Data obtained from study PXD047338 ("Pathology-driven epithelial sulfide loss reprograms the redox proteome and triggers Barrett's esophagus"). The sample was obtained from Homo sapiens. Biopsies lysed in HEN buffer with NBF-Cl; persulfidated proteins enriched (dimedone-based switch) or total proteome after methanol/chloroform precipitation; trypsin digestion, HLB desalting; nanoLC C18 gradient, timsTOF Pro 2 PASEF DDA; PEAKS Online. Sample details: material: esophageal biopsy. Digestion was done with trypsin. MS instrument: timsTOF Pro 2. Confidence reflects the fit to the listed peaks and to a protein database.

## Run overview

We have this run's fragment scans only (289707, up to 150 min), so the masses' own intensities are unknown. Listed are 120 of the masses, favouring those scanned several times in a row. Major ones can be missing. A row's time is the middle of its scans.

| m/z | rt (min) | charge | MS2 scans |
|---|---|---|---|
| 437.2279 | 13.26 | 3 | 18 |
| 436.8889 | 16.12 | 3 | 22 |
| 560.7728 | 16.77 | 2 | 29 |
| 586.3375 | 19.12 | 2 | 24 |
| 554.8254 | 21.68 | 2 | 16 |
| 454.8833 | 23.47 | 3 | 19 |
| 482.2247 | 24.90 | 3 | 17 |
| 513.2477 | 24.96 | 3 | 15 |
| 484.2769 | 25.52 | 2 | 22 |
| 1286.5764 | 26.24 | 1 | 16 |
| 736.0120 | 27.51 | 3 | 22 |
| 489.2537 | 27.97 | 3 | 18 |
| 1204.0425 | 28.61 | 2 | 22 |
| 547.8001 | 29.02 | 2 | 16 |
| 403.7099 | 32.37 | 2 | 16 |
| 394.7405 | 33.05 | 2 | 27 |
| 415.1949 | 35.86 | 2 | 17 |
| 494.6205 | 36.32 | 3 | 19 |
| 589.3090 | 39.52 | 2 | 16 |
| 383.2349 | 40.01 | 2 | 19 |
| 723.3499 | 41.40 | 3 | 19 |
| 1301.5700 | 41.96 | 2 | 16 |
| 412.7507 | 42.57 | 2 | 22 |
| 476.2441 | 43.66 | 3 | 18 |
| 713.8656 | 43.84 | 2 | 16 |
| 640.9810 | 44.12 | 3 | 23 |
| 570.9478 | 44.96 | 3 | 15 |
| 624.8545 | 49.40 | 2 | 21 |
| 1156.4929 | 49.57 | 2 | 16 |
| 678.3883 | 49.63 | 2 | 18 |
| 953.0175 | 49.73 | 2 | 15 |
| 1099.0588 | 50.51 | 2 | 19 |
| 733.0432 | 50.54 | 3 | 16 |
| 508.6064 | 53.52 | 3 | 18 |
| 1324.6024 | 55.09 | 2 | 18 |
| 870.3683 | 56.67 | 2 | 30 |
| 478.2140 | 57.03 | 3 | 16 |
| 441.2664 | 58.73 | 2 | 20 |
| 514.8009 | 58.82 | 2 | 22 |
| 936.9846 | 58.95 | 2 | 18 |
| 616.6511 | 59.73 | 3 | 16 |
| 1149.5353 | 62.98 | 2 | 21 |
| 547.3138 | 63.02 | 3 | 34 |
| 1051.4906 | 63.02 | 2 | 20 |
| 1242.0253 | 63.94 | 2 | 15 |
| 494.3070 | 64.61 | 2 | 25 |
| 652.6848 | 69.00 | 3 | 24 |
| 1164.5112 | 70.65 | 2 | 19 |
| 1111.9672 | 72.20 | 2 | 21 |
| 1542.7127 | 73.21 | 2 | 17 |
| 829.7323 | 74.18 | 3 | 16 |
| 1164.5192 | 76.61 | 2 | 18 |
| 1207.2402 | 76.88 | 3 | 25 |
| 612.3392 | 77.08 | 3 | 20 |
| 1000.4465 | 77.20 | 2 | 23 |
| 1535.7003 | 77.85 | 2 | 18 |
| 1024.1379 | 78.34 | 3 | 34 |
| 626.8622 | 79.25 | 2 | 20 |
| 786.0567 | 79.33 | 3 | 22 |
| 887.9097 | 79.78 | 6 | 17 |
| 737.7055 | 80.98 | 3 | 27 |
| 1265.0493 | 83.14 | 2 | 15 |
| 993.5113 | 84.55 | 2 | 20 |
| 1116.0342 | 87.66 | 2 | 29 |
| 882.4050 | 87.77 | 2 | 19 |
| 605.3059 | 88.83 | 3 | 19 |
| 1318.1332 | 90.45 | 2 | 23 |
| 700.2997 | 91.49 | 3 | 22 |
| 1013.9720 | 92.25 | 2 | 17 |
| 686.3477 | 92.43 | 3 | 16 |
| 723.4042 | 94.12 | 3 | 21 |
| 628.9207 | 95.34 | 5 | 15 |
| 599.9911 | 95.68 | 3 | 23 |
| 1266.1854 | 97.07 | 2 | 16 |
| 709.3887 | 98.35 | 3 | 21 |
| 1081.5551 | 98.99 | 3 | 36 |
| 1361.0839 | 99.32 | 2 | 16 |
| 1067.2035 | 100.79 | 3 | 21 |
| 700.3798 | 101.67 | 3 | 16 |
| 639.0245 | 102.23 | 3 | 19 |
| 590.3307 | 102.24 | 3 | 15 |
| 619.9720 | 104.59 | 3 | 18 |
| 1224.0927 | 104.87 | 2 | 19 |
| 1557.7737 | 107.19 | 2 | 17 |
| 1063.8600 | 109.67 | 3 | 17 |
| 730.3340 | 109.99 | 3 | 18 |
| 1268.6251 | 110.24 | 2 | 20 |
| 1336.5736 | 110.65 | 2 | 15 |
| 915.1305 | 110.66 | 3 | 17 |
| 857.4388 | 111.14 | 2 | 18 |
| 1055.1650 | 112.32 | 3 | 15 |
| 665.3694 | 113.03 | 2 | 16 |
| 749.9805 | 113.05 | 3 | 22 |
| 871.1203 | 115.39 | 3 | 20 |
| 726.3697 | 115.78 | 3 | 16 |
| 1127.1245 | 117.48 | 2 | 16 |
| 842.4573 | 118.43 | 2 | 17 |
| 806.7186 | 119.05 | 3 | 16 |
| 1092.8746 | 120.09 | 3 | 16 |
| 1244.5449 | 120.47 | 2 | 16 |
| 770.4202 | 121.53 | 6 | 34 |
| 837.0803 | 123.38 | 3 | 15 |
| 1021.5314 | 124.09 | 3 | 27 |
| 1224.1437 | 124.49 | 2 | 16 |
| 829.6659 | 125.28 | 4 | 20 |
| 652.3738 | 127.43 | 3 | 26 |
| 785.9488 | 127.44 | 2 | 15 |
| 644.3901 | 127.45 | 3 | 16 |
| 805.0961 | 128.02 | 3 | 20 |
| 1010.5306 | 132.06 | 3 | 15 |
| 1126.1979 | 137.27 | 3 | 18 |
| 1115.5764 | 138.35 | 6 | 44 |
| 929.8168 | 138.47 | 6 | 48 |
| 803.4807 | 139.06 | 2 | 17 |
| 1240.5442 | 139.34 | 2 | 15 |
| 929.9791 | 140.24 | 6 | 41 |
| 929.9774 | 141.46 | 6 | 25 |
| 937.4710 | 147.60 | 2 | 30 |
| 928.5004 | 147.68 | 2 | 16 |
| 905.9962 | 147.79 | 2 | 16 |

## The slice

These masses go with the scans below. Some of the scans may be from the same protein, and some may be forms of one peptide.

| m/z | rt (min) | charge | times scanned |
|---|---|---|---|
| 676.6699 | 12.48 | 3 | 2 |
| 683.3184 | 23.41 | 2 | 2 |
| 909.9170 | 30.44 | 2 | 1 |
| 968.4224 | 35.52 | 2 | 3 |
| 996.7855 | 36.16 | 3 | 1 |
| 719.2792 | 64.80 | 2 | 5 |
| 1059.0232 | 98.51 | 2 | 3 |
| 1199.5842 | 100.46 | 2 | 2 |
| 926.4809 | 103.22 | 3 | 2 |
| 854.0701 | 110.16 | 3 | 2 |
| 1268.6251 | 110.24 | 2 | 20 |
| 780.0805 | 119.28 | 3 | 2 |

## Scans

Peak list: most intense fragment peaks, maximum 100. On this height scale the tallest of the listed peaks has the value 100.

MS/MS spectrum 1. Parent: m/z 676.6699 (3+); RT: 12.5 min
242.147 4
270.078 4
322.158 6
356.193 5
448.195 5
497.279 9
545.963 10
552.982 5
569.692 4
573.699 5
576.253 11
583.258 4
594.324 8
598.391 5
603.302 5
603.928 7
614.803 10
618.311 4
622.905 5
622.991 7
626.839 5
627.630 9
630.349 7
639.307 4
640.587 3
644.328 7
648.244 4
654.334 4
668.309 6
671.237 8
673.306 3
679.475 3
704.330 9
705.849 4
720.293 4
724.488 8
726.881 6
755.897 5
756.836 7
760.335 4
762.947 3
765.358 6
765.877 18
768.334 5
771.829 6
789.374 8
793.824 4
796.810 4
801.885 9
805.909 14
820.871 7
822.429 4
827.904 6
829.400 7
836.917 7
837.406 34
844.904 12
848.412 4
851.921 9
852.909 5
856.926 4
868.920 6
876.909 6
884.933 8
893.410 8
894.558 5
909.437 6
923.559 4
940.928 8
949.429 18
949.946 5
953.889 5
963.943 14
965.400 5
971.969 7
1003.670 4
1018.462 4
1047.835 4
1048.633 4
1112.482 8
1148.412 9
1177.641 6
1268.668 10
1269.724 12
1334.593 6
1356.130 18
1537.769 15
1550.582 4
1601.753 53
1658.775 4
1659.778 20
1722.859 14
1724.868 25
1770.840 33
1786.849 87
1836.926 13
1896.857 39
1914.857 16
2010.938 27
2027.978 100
Best candidate: LQNAADM[Oxidation]PANM[Oxidation]DKHALKK
Certainty: fairly confident
From: Cytosolic purine 5'-nucleotidase (NT5C2, P49902)
Peak assignments:
b2 242.15
b3 356.19
y6 724.49
b7 760.34
y13^2 765.88
b15^2 820.87
y15-H2O^2 827.90
y15^2 836.92
y16-H2O^2 884.93
y11 1268.67
y14 1601.75
y16-CH4SO 1722.86
y16 1786.85

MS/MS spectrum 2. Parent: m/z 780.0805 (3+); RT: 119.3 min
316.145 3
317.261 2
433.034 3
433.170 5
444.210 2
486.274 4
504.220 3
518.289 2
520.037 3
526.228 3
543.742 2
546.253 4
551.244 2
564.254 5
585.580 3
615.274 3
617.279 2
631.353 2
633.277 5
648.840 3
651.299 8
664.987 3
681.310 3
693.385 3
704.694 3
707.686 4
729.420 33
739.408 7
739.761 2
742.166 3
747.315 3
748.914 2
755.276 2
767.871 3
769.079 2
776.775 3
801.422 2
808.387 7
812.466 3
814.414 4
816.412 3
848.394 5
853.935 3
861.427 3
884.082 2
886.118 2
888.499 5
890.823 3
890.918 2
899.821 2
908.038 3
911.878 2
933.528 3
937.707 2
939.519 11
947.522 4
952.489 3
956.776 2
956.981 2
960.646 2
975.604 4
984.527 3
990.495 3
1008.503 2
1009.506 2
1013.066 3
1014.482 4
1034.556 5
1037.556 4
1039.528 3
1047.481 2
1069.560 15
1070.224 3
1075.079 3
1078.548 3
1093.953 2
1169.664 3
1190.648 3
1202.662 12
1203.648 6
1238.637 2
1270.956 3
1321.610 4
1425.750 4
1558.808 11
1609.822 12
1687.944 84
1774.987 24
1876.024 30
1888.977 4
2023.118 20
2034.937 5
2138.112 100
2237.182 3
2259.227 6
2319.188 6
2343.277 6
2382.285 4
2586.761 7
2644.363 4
Best candidate: TVDFTSPLFKPATGFPLGSSLR
Certainty: confident
From: Mucin-4 (MUC4, Q99102)
Peak assignments:
b3 316.15
b5-H2O 546.25
b5 564.25
b6-H2O 633.28
b6 651.30
y7 729.42
y14^2 739.41
b16^2 853.94
b8 861.43
y9 933.53
b9-H2O 990.50
b9 1008.50
b9 13C 1009.51
y10 1034.56
y20^2 1069.56
y12 1202.66
b15 1609.82
y16 1687.94
y17 1774.99
y18 1876.02
y19 2023.12
y20 2138.11
y21 2237.18

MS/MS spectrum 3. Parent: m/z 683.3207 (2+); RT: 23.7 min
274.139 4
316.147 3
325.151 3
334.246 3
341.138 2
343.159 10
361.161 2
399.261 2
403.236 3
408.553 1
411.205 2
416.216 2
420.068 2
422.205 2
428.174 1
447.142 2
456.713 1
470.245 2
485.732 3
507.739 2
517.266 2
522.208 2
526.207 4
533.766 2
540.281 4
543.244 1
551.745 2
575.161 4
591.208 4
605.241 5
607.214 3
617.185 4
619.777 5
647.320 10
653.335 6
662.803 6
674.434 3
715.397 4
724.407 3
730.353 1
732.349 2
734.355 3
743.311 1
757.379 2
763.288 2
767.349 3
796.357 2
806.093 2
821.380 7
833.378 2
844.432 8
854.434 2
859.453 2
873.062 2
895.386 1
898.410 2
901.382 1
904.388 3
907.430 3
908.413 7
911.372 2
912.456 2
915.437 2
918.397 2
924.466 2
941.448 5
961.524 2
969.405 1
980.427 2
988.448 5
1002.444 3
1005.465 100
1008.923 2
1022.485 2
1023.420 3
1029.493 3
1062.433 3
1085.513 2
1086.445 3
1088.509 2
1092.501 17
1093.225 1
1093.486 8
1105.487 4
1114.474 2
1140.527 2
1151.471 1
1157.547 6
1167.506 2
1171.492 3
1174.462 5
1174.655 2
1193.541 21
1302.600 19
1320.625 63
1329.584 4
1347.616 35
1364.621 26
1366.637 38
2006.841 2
Best candidate: TATSPSSSPM[Oxidation]LDR
Certainty: confident
From: Mucin-4 (MUC4, Q99102)
Peak assignments:
b3 274.14
b4-H2O 343.16
y3 403.24
y5 647.32
y6 734.36
y7-CH4SO 757.38
y7 821.38
y8 908.41
y9-NH3 988.45
y9 1005.47
y10 1092.50
y11 1193.54

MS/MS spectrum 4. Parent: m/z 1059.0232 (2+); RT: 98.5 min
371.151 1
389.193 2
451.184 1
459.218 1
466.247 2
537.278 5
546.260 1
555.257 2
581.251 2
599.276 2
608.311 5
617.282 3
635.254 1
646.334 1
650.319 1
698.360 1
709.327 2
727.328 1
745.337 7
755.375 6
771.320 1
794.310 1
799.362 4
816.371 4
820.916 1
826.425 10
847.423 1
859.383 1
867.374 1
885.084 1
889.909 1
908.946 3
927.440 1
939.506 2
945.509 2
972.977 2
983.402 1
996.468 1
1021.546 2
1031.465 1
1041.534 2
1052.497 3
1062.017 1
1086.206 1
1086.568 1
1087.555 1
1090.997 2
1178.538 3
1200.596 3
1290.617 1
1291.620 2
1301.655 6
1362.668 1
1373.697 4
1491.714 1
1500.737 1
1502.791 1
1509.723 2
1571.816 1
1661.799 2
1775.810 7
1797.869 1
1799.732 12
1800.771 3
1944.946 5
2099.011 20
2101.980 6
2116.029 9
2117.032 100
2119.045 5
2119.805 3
Best candidate: TAQTGSAQATNFIAFAAQYR
Certainty: confident
From: Mucin-4 (MUC4, Q99102)
Peak assignments:
b5 459.22
y3 466.25
y4 537.28
b6 546.26
b7-H2O 599.28
y5 608.31
b7 617.28
b8-H2O 727.33
b8 745.34
y6 755.38
b9-NH3 799.36
b9 816.37
y15-H2O^2 820.92
y7 826.43
y17^2 908.95
y8 939.51
y18^2 972.98
b11 1031.47
y9 1086.57
b12 1178.54
y10 1200.60
b13 1291.62
y11 1301.66
b14 1362.67
b15-H2O 1491.71
y13 1500.74
b15 1509.72
y14 1571.82
y18 1944.95
precursor 2117.03

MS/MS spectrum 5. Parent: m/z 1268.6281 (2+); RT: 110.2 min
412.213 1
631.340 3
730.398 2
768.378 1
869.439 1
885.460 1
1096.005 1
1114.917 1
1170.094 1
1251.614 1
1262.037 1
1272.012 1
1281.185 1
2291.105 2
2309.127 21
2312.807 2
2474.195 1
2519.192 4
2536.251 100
Best candidate: NIPTVNENLENYYLEVNQLEK
Certainty: tentative
From: Lumican (LUM, P51884), if the peptide is right
Peak assignments:
y5 631.34
y6 730.40
b7 768.38
y19-H2O 2291.11
y19 2309.13
precursor 2536.25

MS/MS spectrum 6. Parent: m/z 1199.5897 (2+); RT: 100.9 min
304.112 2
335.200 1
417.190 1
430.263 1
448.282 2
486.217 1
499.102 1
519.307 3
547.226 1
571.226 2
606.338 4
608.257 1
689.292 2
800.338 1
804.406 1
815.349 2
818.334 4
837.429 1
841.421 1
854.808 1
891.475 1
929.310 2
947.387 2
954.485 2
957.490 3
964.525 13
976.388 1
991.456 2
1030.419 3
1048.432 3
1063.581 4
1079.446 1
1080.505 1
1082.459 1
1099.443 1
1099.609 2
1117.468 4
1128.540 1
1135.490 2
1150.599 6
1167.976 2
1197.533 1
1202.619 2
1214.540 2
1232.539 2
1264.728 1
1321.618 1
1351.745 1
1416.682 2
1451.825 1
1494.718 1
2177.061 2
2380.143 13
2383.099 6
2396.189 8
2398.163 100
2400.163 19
Best candidate: DSTLGNTEETSLSVSGTISAITSK
Certainty: fairly confident
From: Mucin-4 (MUC4, Q99102)
Peak assignments:
b3 304.11
b4 417.19
y4-H2O 430.26
y4 448.28
y5 519.31
b6-NH3 571.23
y6 606.34
b7 689.29
b8-H2O 800.34
b8 818.33
b9 947.39
y19-NH3^2 954.49
y10 964.53
b10-H2O 1030.42
b10 1048.43
y11 1063.58
b11-H2O 1117.47
y12 1150.60
precursor 2398.16

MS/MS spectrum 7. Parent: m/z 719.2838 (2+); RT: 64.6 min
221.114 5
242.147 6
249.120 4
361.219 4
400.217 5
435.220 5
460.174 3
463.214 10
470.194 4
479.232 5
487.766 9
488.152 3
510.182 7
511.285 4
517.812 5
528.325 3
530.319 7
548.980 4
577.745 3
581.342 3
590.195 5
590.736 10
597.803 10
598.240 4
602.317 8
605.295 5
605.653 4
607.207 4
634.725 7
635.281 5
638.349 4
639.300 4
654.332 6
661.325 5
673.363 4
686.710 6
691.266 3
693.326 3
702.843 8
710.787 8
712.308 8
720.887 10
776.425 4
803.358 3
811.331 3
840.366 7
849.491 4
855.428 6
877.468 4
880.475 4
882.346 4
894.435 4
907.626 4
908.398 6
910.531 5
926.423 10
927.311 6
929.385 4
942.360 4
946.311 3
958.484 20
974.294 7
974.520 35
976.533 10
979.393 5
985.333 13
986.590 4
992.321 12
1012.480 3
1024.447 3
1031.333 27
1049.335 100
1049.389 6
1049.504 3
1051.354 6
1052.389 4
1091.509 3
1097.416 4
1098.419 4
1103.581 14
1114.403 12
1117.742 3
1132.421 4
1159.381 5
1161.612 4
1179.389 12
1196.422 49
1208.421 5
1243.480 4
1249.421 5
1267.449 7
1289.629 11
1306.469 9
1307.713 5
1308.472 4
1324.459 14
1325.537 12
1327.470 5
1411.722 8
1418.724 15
Best candidate: unknown

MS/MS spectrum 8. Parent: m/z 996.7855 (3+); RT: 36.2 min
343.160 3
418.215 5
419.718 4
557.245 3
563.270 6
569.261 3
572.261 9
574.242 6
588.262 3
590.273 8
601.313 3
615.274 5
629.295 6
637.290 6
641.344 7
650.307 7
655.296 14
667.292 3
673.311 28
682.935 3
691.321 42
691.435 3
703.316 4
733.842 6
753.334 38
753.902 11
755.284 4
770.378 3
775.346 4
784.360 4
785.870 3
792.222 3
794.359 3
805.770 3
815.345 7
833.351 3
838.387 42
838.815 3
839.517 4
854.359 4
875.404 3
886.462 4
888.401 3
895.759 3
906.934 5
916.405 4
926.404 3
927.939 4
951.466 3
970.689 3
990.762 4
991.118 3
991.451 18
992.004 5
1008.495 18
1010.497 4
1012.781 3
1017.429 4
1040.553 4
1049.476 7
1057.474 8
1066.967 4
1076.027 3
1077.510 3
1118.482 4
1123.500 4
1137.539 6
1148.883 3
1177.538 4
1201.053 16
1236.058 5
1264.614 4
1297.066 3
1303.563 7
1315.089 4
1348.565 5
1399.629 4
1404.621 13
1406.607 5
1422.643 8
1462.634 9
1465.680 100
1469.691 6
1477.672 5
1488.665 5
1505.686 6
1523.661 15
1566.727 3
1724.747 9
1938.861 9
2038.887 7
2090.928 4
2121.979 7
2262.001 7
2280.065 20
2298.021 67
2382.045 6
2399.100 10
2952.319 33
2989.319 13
Best candidate: TTSAGTATPSSSGASGTTPSGSEGISTSGETTR
Certainty: fairly confident
From: Mucin-4 (MUC4, Q99102)
Peak assignments:
b4-H2O 343.16
y5 563.27
b7-H2O 572.26
b7 590.27
y6 650.31
b8-H2O 673.31
b8 691.32
b9-H2O 770.38
y16-NH3^2 775.35
y8 838.39
b10 875.40
y9 951.47
precursor-NH3^3 991.12
y10-NH3 991.45
y10 1008.50
b12 1049.48
y23^2 1057.47
y11 1137.54
b14 1177.54
b16-H2O 1303.56
b17-H2O 1404.62
b17 1422.64
y15 1465.68
b18-H2O 1505.69
b18 1523.66
y16 1566.73
y25-H2O 2280.07
y25 2298.02
y26-NH3 2382.05
y26 2399.10

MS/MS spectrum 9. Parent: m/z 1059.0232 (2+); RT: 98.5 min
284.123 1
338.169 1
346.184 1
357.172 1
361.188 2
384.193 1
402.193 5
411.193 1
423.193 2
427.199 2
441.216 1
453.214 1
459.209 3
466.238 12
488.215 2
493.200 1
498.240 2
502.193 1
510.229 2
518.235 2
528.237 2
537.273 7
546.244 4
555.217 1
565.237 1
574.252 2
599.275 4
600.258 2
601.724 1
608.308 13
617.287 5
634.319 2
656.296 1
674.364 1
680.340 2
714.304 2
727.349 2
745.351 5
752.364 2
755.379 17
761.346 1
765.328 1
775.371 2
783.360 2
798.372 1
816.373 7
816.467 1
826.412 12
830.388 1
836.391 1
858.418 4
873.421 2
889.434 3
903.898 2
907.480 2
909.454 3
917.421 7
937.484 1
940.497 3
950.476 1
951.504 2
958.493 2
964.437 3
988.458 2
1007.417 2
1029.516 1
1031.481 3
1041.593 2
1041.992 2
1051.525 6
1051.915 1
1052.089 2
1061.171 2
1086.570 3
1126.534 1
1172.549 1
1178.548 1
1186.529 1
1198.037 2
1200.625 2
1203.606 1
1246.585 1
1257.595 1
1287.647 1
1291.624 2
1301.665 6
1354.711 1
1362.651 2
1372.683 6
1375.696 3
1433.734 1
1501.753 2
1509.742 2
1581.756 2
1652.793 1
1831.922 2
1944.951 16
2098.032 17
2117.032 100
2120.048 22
Same precursor as scan 4 and at about the same time. The peaks in common include that scan's y3, y4, y5, y6, y7, y9, y11 and y18.
Best candidate: TAQTGSAQATNFIAFAAQYR
Certainty: confident
From: Mucin-4 (MUC4, Q99102)
Peak assignments:
b3-NH3 284.12
int AFAA 361.19
b4-H2O 384.19
b4 402.19
b5-H2O 441.22
b5 459.21
y3 466.24
b6-H2O 528.24
y4 537.27
b6 546.24
b7-H2O 599.28
b7-NH3 600.26
y5 608.31
b7 617.29
b8-H2O 727.35
b8 745.35
y6 755.38
b9-H2O 798.37
b9 816.37
y7 826.41
y16^2 858.42
a10 889.43
b10 917.42
b11 1031.48
y9 1086.57
b12 1178.55
y10 1200.63
b13 1291.62
y11 1301.67
y12-H2O 1354.71
b14 1362.65
y12 1372.68
b15 1509.74
y18 1944.95
precursor 2117.03

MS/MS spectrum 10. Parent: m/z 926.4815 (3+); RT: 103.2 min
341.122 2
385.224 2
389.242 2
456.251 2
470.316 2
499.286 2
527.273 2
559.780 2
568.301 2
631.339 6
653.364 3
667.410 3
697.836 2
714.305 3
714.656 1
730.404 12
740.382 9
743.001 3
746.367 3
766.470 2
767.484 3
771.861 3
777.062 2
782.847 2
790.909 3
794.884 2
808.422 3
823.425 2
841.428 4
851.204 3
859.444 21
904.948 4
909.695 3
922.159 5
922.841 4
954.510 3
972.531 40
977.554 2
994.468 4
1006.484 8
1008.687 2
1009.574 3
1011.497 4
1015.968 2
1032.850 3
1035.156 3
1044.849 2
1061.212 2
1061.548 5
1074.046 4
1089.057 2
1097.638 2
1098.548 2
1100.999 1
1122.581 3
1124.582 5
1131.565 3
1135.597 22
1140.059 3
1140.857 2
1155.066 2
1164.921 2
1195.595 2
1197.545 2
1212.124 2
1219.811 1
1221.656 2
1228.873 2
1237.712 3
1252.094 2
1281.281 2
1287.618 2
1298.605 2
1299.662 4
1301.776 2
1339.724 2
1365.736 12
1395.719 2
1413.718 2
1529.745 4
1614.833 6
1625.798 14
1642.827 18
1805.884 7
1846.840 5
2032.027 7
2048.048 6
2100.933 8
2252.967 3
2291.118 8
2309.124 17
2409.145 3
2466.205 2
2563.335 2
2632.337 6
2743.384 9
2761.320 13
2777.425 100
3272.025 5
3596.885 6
Best candidate: LKNIPTVNENLENYYLEVNQLEK
Certainty: confident
From: Lumican (LUM, P51884)
Peak assignments:
y3 389.24
y4-H2O 499.29
y9-NH3^2 559.78
y9^2 568.30
y5 631.34
b6 667.41
y6 730.40
b13^2 740.38
b7 766.47
y7-H2O 841.43
y7 859.44
y8-H2O 954.51
y8 972.53
y16^2 1006.48
b9 1009.57
b18^2 1074.05
b19-NH3^2 1122.58
y9 1135.60
y19^2 1155.07
b12 1365.74
a14 1614.83
b14-NH3 1625.80
b14 1642.83
b15 1805.88
b17 2048.05
y19-H2O 2291.12
y19 2309.12
precursor 2777.43

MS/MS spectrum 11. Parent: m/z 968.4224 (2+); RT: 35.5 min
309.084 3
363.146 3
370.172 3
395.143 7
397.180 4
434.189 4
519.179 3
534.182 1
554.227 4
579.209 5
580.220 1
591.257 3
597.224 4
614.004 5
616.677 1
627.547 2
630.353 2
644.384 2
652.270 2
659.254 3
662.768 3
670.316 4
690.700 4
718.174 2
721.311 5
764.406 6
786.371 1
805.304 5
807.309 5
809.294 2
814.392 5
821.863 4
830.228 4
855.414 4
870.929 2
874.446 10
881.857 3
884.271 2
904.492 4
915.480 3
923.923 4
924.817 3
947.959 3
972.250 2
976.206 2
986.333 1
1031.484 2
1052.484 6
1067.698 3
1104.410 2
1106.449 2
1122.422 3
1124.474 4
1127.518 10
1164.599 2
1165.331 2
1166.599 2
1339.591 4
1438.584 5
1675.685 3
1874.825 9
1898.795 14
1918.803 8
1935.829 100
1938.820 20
Best candidate: no reliable match

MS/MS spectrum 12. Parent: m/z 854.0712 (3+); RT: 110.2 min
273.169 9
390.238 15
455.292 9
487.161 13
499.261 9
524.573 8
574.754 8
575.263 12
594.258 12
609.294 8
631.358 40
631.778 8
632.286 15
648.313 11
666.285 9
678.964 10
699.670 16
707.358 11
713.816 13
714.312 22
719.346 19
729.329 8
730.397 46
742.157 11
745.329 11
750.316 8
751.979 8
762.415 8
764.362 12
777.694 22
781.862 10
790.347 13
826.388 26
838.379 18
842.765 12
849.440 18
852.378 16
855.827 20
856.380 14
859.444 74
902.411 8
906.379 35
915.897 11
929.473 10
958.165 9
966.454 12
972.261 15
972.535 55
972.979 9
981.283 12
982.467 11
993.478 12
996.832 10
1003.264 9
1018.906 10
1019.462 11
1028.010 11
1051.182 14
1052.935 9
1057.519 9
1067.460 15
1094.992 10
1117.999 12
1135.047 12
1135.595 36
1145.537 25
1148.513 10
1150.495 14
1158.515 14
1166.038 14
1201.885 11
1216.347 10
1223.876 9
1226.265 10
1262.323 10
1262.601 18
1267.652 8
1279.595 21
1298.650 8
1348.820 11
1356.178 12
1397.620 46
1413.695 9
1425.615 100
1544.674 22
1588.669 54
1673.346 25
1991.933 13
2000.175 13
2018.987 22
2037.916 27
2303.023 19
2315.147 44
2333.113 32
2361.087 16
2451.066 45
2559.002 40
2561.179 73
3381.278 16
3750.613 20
Best candidate: NIPTVNENLENYYLEVNQLEK with an aluminium ion in place of three protons (+23.958 Da); the site is not settled
Certainty: tentative
From: Lumican (LUM, P51884), if the peptide is right
Peak assignments:
y6 730.40
y7 859.44
b8 906.38
y8 972.54
b9 1019.46
y9 1135.60
b10 1148.51
y19-NH3^2 1158.52
y10 1298.65
a12 1397.62
b12 1425.62
b13 1588.67
y19 2333.11

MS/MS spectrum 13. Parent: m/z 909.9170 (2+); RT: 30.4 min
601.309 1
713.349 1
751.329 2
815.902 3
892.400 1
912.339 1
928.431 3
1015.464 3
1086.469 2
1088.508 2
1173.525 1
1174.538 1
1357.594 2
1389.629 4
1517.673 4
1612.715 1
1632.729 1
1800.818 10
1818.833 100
Best candidate: TSIQDTSASSQNHWTR
Certainty: fairly confident
From: Mucin-4 (MUC4, Q99102)
Peak assignments:
y5 713.35
y7 928.43
y8 1015.46
y10 1173.53
y10 13C 1174.54
b13 1357.59
y12 1389.63
y13 1517.67
y14-H2O 1612.72
precursor 1818.83

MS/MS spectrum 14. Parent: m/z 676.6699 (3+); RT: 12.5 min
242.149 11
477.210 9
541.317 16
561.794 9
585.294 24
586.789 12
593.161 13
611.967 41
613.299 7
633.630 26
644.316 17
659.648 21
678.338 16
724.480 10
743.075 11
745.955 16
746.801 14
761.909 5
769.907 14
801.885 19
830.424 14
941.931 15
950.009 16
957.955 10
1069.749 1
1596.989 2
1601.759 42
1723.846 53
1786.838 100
Same precursor as scan 1 and at about the same time. Shared peaks include that scan's b2, y6, y14 and y16.
Best candidate: LQNAADM[Oxidation]PANM[Oxidation]DKHALKK
Certainty: fairly confident
From: Cytosolic purine 5'-nucleotidase (NT5C2, P49902)
Peak assignments:
b2 242.15
a6 585.29
b6 613.30
y6 724.48
y17^2 957.96
y14 1601.76
y16 1786.84

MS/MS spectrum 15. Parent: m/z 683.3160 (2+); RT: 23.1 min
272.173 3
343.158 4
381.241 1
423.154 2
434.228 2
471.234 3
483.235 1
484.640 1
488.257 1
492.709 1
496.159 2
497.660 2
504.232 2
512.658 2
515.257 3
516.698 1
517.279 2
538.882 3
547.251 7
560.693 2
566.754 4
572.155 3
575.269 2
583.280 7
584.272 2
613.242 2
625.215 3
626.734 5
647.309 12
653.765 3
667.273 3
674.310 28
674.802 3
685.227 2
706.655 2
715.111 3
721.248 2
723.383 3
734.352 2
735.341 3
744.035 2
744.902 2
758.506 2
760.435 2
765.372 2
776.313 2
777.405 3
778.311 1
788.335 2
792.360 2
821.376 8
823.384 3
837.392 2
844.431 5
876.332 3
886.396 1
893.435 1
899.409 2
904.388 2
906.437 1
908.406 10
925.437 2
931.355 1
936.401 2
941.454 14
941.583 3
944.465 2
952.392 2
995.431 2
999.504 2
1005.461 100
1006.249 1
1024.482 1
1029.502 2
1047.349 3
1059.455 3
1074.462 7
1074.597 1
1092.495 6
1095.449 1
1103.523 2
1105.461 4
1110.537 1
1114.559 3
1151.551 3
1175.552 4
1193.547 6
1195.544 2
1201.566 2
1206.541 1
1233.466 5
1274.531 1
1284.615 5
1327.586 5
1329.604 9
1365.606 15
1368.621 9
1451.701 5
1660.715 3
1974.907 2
Same precursor as scan 3. Shared peaks include scan 3's y5, y6, y7, y8, y9, y10 and y11.
Best candidate: TATSPSSSPM[Oxidation]LDR
Certainty: confident
From: Mucin-4 (MUC4, Q99102)
Peak assignments:
b4-H2O 343.16
y5 647.31
precursor-H2O^2 674.31
precursor-NH3^2 674.80
y6 734.35
y7 821.38
b10-CH4SO 899.41
y8 908.41
y9 1005.46
y10-H2O 1074.46
y10 1092.50
y11-H2O 1175.55
y11 1193.55

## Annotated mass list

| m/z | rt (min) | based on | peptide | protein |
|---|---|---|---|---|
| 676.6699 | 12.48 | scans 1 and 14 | LQNAADM[Oxidation]PANM[Oxidation]DKHALKK | NT5C2 |
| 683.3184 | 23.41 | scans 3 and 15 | TATSPSSSPM[Oxidation]LDR | MUC4 |
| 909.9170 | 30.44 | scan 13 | TSIQDTSASSQNHWTR | MUC4 |
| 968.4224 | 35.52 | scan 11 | unknown | - |
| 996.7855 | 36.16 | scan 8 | TTSAGTATPSSSGASGTTPSGSEGISTSGETTR | MUC4 |
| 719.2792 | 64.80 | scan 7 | unknown | - |
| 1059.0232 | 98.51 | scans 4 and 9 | TAQTGSAQATNFIAFAAQYR | MUC4 |
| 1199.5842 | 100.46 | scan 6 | DSTLGNTEETSLSVSGTISAITSK | MUC4 |
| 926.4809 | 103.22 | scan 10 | LKNIPTVNENLENYYLEVNQLEK | LUM |
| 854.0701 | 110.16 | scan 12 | NIPTVNENLENYYLEVNQLEK with an aluminium ion in place of three protons (+23.958 Da); the site is not settled (only a guess) | LUM, if the peptide is right |
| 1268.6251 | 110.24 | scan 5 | NIPTVNENLENYYLEVNQLEK (uncertain) | LUM, if the peptide is right |
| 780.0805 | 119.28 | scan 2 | TVDFTSPLFKPATGFPLGSSLR | MUC4 |

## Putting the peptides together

- Scans 2, 3, 4, 6, 8, 9, 13 and 15: 6 peptides of Mucin-4 (MUC4, Q99102). These scans cover residues 186-201, 401-424, 592-604, 797-829, 4334-4355 and 4724-4743 of its 5412 residues.